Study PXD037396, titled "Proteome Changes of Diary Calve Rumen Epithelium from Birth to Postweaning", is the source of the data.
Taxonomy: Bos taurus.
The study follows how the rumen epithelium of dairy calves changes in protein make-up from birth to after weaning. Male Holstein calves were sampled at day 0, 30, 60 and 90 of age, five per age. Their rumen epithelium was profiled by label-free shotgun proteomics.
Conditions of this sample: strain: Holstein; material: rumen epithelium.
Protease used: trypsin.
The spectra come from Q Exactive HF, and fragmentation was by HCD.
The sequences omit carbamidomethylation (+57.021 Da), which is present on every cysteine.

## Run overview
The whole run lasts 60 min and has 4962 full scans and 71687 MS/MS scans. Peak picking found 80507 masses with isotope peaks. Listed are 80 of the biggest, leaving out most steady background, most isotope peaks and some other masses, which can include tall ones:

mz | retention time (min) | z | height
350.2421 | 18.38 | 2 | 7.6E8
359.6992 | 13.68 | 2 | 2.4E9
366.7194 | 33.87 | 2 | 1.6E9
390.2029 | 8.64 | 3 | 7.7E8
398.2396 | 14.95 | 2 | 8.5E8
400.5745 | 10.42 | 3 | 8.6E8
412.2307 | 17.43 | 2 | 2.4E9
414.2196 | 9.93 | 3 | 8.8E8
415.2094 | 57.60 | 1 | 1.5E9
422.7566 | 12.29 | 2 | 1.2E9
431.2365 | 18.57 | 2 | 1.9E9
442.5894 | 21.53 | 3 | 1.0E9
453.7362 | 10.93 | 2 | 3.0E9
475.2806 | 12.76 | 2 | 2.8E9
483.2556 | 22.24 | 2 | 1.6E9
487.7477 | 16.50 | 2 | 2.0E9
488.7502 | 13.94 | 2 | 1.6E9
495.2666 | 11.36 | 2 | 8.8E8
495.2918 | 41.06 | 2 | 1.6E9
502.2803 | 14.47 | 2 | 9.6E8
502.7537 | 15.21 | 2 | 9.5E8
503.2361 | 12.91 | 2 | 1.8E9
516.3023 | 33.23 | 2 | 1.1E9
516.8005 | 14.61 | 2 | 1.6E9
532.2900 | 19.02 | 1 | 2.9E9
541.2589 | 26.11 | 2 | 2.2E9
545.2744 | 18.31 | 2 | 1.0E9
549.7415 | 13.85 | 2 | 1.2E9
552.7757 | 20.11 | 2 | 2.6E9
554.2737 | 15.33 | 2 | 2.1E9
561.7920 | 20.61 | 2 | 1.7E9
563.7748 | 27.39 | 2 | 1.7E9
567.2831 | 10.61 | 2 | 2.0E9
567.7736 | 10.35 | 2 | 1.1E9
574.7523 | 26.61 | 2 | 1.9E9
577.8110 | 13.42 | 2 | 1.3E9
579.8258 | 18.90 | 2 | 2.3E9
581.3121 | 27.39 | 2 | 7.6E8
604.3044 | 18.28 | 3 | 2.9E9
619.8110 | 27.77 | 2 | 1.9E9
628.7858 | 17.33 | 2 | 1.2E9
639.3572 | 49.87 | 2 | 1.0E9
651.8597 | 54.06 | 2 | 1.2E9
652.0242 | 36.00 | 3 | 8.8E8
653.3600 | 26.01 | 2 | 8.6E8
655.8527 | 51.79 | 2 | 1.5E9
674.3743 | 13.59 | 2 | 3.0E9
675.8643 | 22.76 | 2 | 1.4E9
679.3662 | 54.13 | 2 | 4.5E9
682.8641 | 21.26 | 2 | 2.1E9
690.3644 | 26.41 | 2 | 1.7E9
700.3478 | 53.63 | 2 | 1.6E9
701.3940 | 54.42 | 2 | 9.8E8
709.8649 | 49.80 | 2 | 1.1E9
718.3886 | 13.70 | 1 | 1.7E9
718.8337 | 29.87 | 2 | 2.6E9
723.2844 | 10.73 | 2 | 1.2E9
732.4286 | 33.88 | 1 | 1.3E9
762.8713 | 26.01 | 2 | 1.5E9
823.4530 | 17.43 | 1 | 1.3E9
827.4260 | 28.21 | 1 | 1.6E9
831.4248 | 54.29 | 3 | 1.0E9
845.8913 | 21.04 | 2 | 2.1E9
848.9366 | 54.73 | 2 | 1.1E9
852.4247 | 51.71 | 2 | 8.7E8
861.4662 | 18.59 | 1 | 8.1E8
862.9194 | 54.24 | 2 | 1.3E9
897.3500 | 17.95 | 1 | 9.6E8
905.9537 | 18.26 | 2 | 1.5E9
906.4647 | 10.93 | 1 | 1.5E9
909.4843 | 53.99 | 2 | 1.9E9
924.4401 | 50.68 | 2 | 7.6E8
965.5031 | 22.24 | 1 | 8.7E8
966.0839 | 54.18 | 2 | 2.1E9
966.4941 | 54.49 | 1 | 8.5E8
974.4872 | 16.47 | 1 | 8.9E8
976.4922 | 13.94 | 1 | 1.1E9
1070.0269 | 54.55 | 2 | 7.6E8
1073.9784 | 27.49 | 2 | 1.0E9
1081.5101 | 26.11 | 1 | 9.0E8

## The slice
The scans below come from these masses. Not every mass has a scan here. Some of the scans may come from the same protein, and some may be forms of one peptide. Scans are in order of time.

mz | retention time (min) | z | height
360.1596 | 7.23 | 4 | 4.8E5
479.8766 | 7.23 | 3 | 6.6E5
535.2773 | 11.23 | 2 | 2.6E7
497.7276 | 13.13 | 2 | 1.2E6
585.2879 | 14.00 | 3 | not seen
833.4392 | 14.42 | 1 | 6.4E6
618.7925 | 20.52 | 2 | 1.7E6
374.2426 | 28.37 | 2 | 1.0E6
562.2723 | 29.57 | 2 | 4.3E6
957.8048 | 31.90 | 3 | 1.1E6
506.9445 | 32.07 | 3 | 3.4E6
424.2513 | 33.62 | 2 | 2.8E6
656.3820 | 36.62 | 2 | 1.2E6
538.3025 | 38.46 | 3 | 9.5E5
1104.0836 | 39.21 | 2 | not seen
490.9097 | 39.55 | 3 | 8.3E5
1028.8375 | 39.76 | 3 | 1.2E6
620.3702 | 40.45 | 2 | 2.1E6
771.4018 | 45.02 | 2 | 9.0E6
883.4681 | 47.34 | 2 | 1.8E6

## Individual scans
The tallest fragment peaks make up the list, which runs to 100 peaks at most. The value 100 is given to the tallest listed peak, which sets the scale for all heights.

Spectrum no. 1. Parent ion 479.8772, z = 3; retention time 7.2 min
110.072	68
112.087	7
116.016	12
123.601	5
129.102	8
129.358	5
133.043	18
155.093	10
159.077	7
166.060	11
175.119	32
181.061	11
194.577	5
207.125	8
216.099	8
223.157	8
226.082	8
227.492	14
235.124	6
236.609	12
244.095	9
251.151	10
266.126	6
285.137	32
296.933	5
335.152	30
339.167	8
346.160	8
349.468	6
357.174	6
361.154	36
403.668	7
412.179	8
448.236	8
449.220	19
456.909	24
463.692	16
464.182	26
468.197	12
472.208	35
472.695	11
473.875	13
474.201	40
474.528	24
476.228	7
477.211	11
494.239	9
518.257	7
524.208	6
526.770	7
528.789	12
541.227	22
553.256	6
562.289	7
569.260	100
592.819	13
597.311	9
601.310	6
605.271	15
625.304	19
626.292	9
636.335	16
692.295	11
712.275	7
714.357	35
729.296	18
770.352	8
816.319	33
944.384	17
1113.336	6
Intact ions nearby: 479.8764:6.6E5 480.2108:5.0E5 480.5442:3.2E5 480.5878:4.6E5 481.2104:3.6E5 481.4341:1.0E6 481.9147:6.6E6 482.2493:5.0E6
Fragment ions:
| m/z | ion |
|---|---|
| 110.07 | immonium H |
| 112.09 | immonium R-NH3 |
| 133.04 | immonium C(cam) |
| 175.12 | y1 |
| 216.10 | a2 |
| 223.16 | internal LH-CO |
| 226.08 | b2-H2O |
| 236.61 | y3²⁺ |
| 244.10 | b2 |
| 251.15 | internal LH |
| 266.13 | internal HQ |
| 285.14 | y4²⁺ |
| 335.15 | y2 |
| 339.17 | b3-H2O |
| 346.16 | b6-H2O²⁺ |
| 357.17 | b3 |
| 361.15 | y8³⁺ |
| 463.69 | y7-H2O²⁺ |
| 464.18 | y7-NH3²⁺ |
| 472.21 | y3 |
| 472.70 | y7²⁺ |
| 473.88 | precursor-H2O³⁺ |
| 474.20 | precursor-NH3³⁺ |
| 476.23 | b4-H2O |
| 477.21 | b4-NH3 |
| 494.24 | b4 |
| 541.23 | y8²⁺ |
| 569.26 | y4 |
| 605.27 | b5-NH3 |
| 692.30 | b6-NH3 |
| 712.28 | y5-NH3 |
| 729.30 | y5 |
| 816.32 | y6 |
| 944.38 | y7 |
Peptide: QDLHQSCPHCR
Confidence in the match: high

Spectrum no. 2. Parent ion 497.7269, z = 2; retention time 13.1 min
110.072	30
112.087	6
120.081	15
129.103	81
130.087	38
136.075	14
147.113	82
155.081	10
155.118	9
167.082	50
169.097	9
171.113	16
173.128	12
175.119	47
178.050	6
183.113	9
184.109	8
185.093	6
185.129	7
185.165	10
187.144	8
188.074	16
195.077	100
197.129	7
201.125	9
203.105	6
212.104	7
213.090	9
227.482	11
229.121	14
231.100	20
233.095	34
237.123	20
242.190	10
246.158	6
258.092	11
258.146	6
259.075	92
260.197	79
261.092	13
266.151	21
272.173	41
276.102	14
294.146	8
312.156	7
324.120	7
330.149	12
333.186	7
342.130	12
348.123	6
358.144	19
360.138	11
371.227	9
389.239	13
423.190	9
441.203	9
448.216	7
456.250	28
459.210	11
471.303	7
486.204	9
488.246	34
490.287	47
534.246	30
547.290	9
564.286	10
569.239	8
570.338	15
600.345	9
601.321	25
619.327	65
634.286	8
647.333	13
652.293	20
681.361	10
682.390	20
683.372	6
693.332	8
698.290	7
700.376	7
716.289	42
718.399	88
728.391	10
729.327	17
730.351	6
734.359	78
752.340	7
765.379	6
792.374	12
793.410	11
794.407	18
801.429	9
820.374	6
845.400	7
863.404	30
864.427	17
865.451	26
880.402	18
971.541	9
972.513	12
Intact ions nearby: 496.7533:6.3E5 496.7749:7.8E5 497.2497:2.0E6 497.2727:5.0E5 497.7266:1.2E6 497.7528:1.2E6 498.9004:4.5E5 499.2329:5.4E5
Fragment ions:
| m/z | ion |
|---|---|
| 112.09 | immonium R-NH3 |
| 175.12 | y1 |
| 233.10 | a2 |
| 246.16 | y2 |
| 261.09 | b2 |
| 348.12 | b3 |
| 534.25 | y4 |
| 647.33 | y5 |
| 734.36 | y6 |
| 845.40 | y7-H2O |
| 863.40 | y7 |
Peptide: MESICQAR
Confidence in the match: fairly high
Another precursor seems to contribute: QM[Oxidation]VETELK (2+), giving y1 147.11, y2 260.20, b2 276.10, y3 389.24, y4 490.29, y5 619.33, y6 718.40

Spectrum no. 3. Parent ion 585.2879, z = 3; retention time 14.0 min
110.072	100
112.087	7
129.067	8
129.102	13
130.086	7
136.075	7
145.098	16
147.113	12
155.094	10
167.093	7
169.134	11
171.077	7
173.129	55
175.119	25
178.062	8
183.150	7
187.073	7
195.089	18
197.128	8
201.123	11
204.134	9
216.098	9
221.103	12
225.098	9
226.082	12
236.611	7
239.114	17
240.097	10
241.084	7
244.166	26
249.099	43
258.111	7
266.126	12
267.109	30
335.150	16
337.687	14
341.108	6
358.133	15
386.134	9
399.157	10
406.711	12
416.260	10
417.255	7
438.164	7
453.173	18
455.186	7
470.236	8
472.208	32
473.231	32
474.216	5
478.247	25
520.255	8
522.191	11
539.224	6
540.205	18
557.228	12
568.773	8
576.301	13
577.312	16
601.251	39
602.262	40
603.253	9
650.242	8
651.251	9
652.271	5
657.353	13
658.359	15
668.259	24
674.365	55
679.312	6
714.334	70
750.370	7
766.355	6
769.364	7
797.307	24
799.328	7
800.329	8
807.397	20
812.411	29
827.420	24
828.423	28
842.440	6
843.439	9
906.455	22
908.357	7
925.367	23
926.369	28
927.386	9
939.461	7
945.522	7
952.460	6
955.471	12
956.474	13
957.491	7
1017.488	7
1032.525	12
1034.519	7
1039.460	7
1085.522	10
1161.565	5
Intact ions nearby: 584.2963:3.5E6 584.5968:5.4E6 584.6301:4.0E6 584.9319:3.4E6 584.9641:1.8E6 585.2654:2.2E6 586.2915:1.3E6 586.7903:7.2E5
Fragment ions: nothing assigned
Peptide: unknown

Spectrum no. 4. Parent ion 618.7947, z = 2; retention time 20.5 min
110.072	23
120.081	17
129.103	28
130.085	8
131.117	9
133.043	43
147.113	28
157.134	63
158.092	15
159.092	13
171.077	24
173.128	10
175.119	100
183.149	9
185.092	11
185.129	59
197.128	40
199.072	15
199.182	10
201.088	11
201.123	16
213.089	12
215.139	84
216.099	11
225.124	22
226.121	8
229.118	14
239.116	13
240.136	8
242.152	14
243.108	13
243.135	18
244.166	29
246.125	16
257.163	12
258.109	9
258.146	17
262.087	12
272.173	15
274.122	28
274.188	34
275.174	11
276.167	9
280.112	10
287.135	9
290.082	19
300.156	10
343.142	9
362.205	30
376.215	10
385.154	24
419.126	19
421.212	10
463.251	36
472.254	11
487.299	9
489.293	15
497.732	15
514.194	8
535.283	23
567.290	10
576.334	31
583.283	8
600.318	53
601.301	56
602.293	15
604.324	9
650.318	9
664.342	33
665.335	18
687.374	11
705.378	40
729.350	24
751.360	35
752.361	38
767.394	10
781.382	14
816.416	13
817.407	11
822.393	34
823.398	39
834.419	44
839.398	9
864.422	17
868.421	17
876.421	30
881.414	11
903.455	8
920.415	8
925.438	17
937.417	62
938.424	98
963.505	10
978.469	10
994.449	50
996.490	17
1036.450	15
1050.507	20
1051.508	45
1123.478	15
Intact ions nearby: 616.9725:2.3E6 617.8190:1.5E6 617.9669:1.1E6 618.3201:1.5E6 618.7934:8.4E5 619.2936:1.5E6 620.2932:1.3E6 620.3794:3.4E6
Fragment ions:
| m/z | ion |
|---|---|
| 129.10 | y1-H2O |
| 130.09 | y1-NH3 |
| 133.04 | immonium C(cam) |
| 147.11 | y1 |
| 215.14 | a2 |
| 225.12 | b2-H2O |
| 243.14 | b2 |
| 257.16 | y2-H2O |
| 258.15 | y2-NH3 |
| 275.17 | y2 |
| 362.21 | y3 |
| 385.15 | b3-H2O |
| 419.13 | internal CEE |
| 463.25 | y4 |
| 497.73 | y8²⁺ |
| 514.19 | b4-H2O |
| 576.33 | y5 |
| 687.37 | y6-H2O |
| 705.38 | y6 |
| 816.42 | y7-H2O |
| 817.41 | y7-NH3 |
| 834.42 | y7 |
| 994.45 | y8 |
Peptide: ELCEELTSQK
Confidence in the match: high

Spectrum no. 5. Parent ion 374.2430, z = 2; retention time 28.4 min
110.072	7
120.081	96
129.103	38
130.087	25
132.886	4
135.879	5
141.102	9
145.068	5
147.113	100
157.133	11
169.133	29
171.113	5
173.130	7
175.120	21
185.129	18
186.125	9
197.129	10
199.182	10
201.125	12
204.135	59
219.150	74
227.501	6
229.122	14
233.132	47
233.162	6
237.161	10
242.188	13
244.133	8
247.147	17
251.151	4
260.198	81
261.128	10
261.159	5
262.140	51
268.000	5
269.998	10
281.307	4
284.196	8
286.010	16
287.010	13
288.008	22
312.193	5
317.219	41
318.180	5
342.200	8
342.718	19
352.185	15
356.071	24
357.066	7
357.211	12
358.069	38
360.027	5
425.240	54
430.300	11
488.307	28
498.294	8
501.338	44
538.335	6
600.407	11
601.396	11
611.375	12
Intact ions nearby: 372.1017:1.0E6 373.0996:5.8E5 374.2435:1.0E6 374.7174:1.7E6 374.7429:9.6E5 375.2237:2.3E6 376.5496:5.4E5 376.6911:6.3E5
Fragment ions:
| m/z | ion |
|---|---|
| 120.08 | immonium F |
| 129.10 | y1-H2O |
| 130.09 | y1-NH3 |
| 147.11 | y1 |
| 186.13 | y2-H2O |
| 204.14 | y2 |
| 219.15 | a2 |
| 247.15 | b2 |
| 284.20 | internal VAI |
| 317.22 | y3 |
| 318.18 | b3 |
| 430.30 | y4 |
| 501.34 | y5 |
| 600.41 | y6 |
Peptide: FVAIIGK
Confidence in the match: high

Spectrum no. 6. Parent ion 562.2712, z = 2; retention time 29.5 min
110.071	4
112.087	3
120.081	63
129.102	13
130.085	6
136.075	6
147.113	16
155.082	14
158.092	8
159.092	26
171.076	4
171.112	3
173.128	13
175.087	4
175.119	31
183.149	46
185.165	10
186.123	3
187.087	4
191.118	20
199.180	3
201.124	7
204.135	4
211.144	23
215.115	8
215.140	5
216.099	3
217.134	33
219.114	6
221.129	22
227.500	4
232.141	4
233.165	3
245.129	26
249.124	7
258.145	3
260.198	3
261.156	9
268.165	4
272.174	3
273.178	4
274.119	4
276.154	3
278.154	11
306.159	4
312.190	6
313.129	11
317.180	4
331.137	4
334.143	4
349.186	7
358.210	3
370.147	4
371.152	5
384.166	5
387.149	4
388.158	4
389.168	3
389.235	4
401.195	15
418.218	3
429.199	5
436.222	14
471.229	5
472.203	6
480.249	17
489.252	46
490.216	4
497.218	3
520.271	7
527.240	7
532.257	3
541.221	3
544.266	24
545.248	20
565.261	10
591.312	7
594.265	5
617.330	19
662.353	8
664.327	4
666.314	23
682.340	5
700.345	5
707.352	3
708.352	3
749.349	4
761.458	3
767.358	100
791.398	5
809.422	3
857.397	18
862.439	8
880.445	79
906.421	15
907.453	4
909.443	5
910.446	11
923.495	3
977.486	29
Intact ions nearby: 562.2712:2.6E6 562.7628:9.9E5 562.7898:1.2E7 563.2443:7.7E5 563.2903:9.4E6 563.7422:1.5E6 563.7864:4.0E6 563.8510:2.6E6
Fragment ions:
| m/z | ion |
|---|---|
| 120.08 | immonium F |
| 129.10 | y1-H2O |
| 130.09 | y1-NH3 |
| 147.11 | y1 |
| 221.13 | a2 |
| 249.12 | b2 |
| 258.15 | y2-H2O |
| 276.15 | y2 |
| 520.27 | y4 |
| 617.33 | y5 |
| 857.40 | y7-H2O |
Peptide: TFEEPPFEK
Confidence in the match: medium

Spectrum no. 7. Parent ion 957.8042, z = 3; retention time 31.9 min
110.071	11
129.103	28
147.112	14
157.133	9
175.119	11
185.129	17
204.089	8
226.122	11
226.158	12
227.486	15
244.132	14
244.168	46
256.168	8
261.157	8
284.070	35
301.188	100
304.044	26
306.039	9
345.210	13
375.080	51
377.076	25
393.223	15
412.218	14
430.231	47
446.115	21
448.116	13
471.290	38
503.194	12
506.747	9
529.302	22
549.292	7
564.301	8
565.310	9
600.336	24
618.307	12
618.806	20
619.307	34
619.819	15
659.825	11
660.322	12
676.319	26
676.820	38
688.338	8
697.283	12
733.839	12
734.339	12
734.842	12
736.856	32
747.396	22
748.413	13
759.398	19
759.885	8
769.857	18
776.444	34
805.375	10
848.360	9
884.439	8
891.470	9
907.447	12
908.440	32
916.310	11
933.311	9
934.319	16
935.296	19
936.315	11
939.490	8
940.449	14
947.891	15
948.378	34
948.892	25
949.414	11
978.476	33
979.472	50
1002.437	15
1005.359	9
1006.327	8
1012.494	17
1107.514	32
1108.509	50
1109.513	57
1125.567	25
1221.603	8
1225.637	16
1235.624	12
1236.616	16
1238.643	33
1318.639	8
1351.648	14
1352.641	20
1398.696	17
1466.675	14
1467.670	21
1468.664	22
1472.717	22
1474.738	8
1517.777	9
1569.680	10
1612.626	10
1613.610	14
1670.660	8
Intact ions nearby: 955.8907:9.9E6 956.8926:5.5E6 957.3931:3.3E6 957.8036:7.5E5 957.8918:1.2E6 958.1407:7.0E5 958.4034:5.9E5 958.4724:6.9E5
Fragment ions:
| m/z | ion |
|---|---|
| 110.07 | immonium H |
| 129.10 | y1-H2O |
| 147.11 | y1 |
| 157.13 | a2 |
| 185.13 | b2 |
| 244.13 | y2-NH3 |
| 256.17 | b3 |
| 261.16 | y2 |
| 471.29 | y4 |
| 506.75 | b9²⁺ |
| 619.82 | b11²⁺ |
| 659.83 | y12²⁺ |
| 660.32 | y12²⁺ iso1 |
| 688.34 | y13²⁺ |
| 736.86 | y14²⁺ |
| 776.44 | y7 |
| 884.44 | b8 |
| 891.47 | y8 |
| 1012.49 | b9 |
| 1125.57 | b10 |
| 1221.60 | y11 |
| 1238.64 | b11 |
| 1318.64 | y12 |
| 1398.70 | b12 |
| 1472.72 | y14 |
Peptide: LAAAEQYHQILCPGPSQDDPAHPLNK selected as M+1
Confidence in the match: high

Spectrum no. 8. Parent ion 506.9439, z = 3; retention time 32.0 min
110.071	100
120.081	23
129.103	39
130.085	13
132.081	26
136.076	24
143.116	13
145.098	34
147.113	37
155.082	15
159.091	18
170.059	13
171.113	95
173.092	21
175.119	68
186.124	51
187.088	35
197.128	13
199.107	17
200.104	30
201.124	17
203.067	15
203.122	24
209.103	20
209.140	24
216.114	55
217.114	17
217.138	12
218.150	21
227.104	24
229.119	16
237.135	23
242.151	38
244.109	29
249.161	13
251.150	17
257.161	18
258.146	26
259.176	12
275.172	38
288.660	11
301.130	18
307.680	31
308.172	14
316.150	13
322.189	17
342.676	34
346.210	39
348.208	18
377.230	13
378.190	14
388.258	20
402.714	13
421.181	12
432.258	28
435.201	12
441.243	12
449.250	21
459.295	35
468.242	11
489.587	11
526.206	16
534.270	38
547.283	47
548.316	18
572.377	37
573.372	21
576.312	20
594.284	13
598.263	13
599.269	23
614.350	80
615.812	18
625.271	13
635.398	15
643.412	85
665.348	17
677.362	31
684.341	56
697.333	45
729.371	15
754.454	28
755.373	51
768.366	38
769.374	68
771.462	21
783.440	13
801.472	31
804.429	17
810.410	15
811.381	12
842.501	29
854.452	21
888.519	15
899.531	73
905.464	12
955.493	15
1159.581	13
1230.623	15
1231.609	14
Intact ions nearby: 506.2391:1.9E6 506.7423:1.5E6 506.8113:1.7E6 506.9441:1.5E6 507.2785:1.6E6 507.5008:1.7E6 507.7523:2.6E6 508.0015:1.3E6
Fragment ions:
| m/z | ion |
|---|---|
| 120.08 | immonium F |
| 129.10 | y1-H2O |
| 130.09 | y1-NH3 |
| 147.11 | y1 |
| 186.12 | y2-H2O |
| 201.12 | b2 |
| 307.68 | b6²⁺ |
| 402.71 | y7²⁺ |
| 614.35 | b6 |
| 804.43 | y7 |
| 905.46 | y8 |
Peptide: TVTKSPTVPEFQGK
Confidence in the match: low
Another precursor seems to contribute: GWGLYCAGK (2+), giving b2 244.11, y3 275.17, b3 301.13, y4 435.20, y5 598.26

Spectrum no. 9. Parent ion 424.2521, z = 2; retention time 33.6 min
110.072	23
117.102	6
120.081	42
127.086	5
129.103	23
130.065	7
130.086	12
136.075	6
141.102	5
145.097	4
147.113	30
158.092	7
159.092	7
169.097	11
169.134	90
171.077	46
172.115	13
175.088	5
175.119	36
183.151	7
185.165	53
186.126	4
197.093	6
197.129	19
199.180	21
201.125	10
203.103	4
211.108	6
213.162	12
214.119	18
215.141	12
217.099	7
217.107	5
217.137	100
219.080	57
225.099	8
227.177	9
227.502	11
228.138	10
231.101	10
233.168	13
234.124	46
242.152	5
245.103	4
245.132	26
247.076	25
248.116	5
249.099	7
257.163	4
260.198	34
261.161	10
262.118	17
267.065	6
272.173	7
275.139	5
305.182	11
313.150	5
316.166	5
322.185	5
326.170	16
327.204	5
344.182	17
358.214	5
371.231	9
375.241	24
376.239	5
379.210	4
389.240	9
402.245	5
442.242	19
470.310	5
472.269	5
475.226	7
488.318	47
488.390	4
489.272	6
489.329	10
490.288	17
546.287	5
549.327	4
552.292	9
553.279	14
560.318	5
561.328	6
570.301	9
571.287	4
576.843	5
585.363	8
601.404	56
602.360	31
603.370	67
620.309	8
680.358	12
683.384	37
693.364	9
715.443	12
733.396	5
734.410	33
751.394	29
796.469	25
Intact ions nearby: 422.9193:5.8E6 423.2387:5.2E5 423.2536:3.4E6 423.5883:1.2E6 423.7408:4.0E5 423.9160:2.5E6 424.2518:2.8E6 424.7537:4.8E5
Fragment ions:
| m/z | ion |
|---|---|
| 129.10 | y1-H2O |
| 130.09 | y1-NH3 |
| 147.11 | y1 |
| 217.14 | a2 |
| 245.13 | b2 |
| 260.20 | y2 |
| 326.17 | internal LTE-H2O |
| 344.18 | internal LTE |
| 358.21 | b3 |
| 371.23 | y3-H2O |
| 389.24 | y3 |
| 475.23 | internal MLTE |
| 490.29 | y4 |
| 570.30 | b5-H2O |
| 585.36 | y5-H2O |
| 603.37 | y5 |
| 683.38 | b6-H2O |
| 734.41 | y6 |
Peptide: LMLTELK
Confidence in the match: high

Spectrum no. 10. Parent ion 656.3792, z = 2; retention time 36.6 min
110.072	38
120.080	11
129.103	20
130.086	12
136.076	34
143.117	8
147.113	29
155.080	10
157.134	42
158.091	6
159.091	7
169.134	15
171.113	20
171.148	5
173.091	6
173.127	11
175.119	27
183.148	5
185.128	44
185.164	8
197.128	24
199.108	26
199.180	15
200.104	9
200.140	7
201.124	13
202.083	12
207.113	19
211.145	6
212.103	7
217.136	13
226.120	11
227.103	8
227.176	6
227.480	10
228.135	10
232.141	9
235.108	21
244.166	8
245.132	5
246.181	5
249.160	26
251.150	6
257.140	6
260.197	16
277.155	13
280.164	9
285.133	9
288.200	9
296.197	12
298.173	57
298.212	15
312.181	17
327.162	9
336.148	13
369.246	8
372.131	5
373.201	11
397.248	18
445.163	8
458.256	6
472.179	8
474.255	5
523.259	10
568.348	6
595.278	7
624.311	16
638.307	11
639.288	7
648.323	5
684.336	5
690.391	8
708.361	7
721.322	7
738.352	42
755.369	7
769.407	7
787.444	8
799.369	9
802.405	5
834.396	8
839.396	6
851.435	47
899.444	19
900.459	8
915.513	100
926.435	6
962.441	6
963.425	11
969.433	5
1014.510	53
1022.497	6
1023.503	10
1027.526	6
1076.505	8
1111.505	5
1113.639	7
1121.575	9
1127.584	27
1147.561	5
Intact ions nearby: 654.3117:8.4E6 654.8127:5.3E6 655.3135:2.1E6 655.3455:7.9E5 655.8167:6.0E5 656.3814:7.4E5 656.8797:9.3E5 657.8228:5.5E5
Fragment ions:
| m/z | ion |
|---|---|
| 129.10 | y1-H2O |
| 130.09 | y1-NH3 |
| 147.11 | y1 |
| 171.11 | a2 |
| 199.11 | b2 |
| 260.20 | y2 |
| 280.16 | b3-H2O |
| 296.20 | internal PVV |
| 298.17 | b3 |
| 397.25 | b4 |
| 458.26 | y8²⁺ |
| 690.39 | y6 |
| 915.51 | y8 |
| 1113.64 | y10 |
Peptide: TPVVPQTLTDIK
Confidence in the match: high

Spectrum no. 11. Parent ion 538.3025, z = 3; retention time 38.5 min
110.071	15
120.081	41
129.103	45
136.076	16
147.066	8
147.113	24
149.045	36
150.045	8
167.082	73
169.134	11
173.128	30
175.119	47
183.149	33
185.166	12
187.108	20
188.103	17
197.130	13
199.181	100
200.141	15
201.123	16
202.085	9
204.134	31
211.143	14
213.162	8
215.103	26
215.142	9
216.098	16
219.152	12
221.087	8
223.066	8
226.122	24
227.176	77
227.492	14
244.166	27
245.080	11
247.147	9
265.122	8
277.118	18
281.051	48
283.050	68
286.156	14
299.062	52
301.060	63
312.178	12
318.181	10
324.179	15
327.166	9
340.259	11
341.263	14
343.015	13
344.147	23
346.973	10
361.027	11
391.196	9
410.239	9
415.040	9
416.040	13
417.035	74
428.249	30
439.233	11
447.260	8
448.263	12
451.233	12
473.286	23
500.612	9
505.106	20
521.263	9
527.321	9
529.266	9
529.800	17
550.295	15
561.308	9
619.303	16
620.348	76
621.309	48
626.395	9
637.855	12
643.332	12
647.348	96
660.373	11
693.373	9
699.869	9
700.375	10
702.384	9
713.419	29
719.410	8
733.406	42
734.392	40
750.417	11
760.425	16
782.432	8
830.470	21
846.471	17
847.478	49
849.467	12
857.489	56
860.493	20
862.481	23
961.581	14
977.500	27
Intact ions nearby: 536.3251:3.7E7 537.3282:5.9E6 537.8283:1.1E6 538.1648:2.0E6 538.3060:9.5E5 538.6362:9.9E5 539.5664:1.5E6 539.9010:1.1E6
Fragment ions:
| m/z | ion |
|---|---|
| 120.08 | immonium F |
| 175.12 | y1 |
| 183.15 | a2 |
| 211.14 | b2 |
| 226.12 | y3²⁺ |
| 286.16 | y2-H2O |
| 324.18 | y5²⁺ |
| 451.23 | y3 |
| 550.30 | y4 |
| 637.86 | y11²⁺ |
| 647.35 | y5 |
| 693.37 | y12-NH3²⁺ |
| 750.42 | y13²⁺ |
| 760.43 | y6 |
| 857.49 | y7 |
Peptide: LPQTGMKPLPVFER
Confidence in the match: high
Another precursor seems to contribute: VDEIFGQLR (2+), giving b2 215.10, b3 344.15, y4 473.29, y5 620.35, y7 862.48, y8 977.50

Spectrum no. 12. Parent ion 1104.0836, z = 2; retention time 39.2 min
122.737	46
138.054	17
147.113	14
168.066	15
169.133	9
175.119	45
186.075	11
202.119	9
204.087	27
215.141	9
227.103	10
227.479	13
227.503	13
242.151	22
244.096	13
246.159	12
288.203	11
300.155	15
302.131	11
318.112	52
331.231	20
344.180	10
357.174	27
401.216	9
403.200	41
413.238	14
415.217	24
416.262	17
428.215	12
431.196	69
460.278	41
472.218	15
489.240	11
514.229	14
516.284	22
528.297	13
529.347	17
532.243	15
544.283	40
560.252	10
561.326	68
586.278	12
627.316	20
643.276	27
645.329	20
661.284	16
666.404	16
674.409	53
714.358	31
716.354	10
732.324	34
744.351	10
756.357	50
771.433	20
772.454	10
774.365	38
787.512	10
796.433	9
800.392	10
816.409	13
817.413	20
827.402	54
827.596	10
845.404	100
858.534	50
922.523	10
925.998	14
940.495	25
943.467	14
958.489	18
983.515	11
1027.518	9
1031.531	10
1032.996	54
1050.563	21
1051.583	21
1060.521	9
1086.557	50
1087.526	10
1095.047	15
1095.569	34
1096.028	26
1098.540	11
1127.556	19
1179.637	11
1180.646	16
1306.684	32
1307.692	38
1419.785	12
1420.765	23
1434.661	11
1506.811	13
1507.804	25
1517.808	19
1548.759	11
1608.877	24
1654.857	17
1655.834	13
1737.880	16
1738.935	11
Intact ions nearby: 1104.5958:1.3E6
Fragment ions:
| m/z | ion |
|---|---|
| 175.12 | y1 |
| 242.15 | b2 |
| 288.20 | y2 |
| 357.17 | b3 |
| 416.26 | y3 |
| 529.35 | y4 |
| 666.40 | y5 |
| 922.52 | y7 |
| 926.00 | y15²⁺ |
| 983.52 | y16²⁺ |
| 1051.58 | y8 |
| 1095.05 | precursor-H2O²⁺ |
| 1095.57 | precursor-NH3²⁺ |
| 1179.64 | y9 |
| 1180.65 | y9 iso1 |
| 1307.69 | y10 |
| 1420.77 | y11 |
| 1507.80 | y12 |
| 1608.88 | y13 |
| 1737.88 | y14 |
Peptide: IQDLETSLQQQ[Deamidated]QQHLQLR
Confidence in the match: medium
Alternative assignments: IQDLETSLQQ[Deamidated]QQQHLQLR (very low)

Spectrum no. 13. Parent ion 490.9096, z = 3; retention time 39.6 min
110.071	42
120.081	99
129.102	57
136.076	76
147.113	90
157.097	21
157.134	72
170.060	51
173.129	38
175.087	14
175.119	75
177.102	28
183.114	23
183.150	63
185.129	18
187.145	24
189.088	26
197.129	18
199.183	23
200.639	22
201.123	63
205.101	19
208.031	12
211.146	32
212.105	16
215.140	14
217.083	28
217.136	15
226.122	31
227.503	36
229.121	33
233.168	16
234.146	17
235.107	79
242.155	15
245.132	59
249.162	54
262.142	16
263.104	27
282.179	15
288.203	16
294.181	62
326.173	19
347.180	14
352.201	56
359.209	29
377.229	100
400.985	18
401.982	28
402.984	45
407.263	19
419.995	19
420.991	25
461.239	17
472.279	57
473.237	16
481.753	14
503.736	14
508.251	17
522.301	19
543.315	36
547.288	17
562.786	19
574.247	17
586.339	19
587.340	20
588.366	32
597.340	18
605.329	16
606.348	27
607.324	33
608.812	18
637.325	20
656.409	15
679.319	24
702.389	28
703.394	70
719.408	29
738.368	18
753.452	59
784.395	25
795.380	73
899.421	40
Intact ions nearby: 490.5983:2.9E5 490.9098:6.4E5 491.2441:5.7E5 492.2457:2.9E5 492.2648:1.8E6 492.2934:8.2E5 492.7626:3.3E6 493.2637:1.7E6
Fragment ions:
| m/z | ion |
|---|---|
| 120.08 | immonium F |
| 129.10 | y1-H2O |
| 147.11 | y1 |
| 173.13 | a2 |
| 183.11 | b2-H2O |
| 201.12 | b2 |
| 294.18 | y2 |
| 407.26 | y3 |
| 522.30 | y4 |
| 637.33 | y5 |
| 679.32 | y11²⁺ |
| 784.40 | y6 |
| 899.42 | y7 |
Peptide: LSENKDFDDLFK
Confidence in the match: high
Another precursor seems to contribute: ALGMVDAFR (2+), giving y1 175.12, b2 185.13, y4 508.25, y5 607.32, y6 738.37, y7 795.38

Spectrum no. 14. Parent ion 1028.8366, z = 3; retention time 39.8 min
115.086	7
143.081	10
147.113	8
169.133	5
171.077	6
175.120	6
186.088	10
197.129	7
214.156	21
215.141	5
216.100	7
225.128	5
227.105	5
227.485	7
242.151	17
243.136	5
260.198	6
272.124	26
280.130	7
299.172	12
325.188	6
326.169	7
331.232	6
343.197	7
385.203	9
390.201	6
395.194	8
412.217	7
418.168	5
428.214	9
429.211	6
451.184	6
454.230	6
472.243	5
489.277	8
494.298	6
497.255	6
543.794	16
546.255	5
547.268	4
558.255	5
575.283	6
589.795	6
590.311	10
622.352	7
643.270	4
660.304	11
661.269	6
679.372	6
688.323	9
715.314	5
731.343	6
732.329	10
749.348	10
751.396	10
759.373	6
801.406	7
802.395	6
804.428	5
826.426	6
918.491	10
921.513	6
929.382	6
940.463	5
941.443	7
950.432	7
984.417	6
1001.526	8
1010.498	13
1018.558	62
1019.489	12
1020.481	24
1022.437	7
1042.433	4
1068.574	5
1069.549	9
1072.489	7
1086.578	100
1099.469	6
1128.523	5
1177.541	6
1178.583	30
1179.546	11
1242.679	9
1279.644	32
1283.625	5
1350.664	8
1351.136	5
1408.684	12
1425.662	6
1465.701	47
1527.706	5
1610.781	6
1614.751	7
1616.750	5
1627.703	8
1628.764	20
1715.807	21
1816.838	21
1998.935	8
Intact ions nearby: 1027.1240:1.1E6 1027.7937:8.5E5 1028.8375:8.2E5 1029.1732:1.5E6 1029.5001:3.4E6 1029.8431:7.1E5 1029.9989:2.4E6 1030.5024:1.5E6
Fragment ions:
| m/z | ion |
|---|---|
| 115.09 | a2 |
| 143.08 | b2 |
| 147.11 | y1 |
| 272.12 | b3 |
| 325.19 | internal GVPA |
| 343.20 | y6-H2O²⁺ |
| 385.20 | b4 |
| 390.20 | y3 |
| 454.23 | b5-H2O |
| 472.24 | b5 |
| 543.79 | y10²⁺ |
| 590.31 | y5 |
| 688.32 | b7 |
| 801.41 | b8 |
| 918.49 | y8 |
| 941.44 | b19-H2O²⁺ |
| 950.43 | b19²⁺ |
| 1068.57 | y10-H2O |
| 1069.55 | y10-NH3 |
| 1086.58 | y10 |
| 1242.68 | y12 |
| 1350.66 | y26²⁺ |
| 1425.66 | b14 |
| 1998.94 | b20 |
Peptide: AAELSSELLTDHSASDSQGVPANTLTVENK
Confidence in the match: fairly high

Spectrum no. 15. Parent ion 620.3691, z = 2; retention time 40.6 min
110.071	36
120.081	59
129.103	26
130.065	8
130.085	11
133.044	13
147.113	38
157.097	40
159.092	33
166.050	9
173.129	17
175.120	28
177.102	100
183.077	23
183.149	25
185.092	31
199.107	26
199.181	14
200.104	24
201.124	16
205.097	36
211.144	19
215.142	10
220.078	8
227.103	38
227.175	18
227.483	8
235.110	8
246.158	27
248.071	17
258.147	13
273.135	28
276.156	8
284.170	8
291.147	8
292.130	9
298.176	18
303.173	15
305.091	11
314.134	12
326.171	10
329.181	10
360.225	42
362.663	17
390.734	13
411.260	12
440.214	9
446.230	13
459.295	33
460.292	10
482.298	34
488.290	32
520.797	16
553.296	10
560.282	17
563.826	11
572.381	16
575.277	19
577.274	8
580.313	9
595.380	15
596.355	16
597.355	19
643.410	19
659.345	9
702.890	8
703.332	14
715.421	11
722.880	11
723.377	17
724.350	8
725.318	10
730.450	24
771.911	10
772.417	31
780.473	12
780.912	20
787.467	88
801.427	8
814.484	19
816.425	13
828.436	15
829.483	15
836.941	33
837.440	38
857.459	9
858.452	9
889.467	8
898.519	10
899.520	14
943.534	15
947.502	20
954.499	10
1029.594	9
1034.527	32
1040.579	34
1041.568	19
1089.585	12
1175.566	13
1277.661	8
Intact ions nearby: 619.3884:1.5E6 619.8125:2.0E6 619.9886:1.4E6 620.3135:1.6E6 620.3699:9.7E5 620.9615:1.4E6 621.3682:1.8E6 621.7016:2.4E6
Fragment ions: nothing assigned
Peptide: no peptide assigned

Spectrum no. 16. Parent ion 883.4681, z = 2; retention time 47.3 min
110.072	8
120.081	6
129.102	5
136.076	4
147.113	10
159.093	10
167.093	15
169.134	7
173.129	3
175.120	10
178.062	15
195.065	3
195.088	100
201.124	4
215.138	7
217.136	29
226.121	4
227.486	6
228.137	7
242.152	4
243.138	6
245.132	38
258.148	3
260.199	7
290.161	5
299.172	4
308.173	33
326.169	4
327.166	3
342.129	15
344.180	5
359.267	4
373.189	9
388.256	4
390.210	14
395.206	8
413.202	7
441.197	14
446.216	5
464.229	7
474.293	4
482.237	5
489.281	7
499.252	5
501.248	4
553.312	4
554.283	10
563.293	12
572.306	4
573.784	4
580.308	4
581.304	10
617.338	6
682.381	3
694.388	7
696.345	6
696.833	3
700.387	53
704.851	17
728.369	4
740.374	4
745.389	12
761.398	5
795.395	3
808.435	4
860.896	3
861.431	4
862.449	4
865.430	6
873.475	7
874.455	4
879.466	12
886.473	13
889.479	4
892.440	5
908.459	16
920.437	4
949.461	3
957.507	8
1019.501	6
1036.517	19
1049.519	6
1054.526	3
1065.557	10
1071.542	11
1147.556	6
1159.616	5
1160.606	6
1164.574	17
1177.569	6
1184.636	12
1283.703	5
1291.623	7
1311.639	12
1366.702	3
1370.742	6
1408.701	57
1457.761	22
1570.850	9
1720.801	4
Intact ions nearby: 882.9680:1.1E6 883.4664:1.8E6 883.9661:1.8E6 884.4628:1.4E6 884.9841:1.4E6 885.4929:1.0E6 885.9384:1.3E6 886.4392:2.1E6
Fragment ions:
| m/z | ion |
|---|---|
| 120.08 | immonium F |
| 136.08 | immonium Y |
| 175.12 | y1 |
| 217.14 | a2 |
| 245.13 | b2 |
| 373.19 | internal PFQ |
| 390.21 | y3 |
| 446.22 | y7-NH3²⁺ |
| 489.28 | y4 |
| 501.25 | internal PFQQ |
| 573.78 | y9-H2O²⁺ |
| 617.34 | y5 |
| 696.35 | y11-NH3²⁺ |
| 704.85 | y11²⁺ |
| 728.37 | y6-NH3 |
| 745.39 | y6 |
| 761.40 | y12²⁺ |
| 874.46 | precursor-H2O²⁺ |
| 908.46 | y7 |
| 1019.50 | y8-NH3 |
| 1036.52 | y8 |
| 1147.56 | y9-NH3 |
| 1164.57 | y9 |
| 1311.64 | y10 |
| 1408.70 | y11 |
Peptide: LMIPFQQYQQVSQR
Confidence in the match: fairly high
Another precursor seems to contribute: GHISSVLNAWPEDVIK (2+), giving y1 147.11, b2 195.09, y2 260.20, b3 308.17, y3 359.27, b4 395.21, y4 474.29, b5 482.24, b6 581.30, b7 694.39, y6 700.39, b8 808.44, b9 879.47, y7 886.47, y8 957.51, y9 1071.54, y10 1184.64, y11 1283.70, y13 1457.76, y14 1570.85

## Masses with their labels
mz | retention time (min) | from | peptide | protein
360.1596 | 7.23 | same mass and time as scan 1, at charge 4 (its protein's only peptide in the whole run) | QDLHQSCPHCR | SMYD5 (rests on one peptide)
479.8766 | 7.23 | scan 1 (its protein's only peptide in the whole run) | QDLHQSCPHCR | SMYD5 (rests on one peptide)
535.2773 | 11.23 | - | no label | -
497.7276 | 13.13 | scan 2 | MESICQAR | SYNE2
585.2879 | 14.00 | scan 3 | no label | -
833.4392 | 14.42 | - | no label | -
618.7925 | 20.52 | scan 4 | ELCEELTSQK | SYNE2
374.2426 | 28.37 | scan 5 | FVAIIGK | SYNE2
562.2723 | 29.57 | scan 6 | TFEEPPFEK (uncertain) | SYNE2, if the peptide is right
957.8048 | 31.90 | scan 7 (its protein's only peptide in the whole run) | LAAAEQYHQILCPGPSQDDPAHPLNK selected as M+1 | SMYD5 (rests on one peptide)
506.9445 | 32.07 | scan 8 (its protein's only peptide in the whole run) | TVTKSPTVPEFQGK (uncertain) | BRD10, if the peptide is right (rests on one peptide)
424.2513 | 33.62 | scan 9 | LMLTELK | SYNE2
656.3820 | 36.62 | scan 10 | TPVVPQTLTDIK | SYNE2
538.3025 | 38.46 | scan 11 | LPQTGMKPLPVFER | SYNE2
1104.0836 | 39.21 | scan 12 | IQDLETSLQQQ[Deamidated]QQHLQLR (site uncertain) | SYNE2
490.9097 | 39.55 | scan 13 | LSENKDFDDLFK | SYNE2
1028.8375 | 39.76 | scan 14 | AAELSSELLTDHSASDSQGVPANTLTVENK | SYNE2
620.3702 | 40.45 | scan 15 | no label | -
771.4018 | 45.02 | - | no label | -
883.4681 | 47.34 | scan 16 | LMIPFQQYQQVSQR | SYNE2

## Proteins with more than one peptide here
- Scans 1 and 7: 2 peptides of Protein-lysine N-trimethyltransferase SMYD5 (SMYD5, A1L522). These scans cover residues 105-115 and 125-150 of its 418 residues.
- Scans 2, 4, 5, 9, 10, 11, 12, 13, 14 and 16: 10 peptides of Nesprin-2 (SYNE2, F1MF78). These scans cover residues 1005-1014, 1341-1370, 1933-1940, 2115-2126, 2162-2168, 2641-2658, 2845-2851, 3111-3122, 3766-3779 and 3963-3976 of its 6920 residues. Scan 6 may belong here too.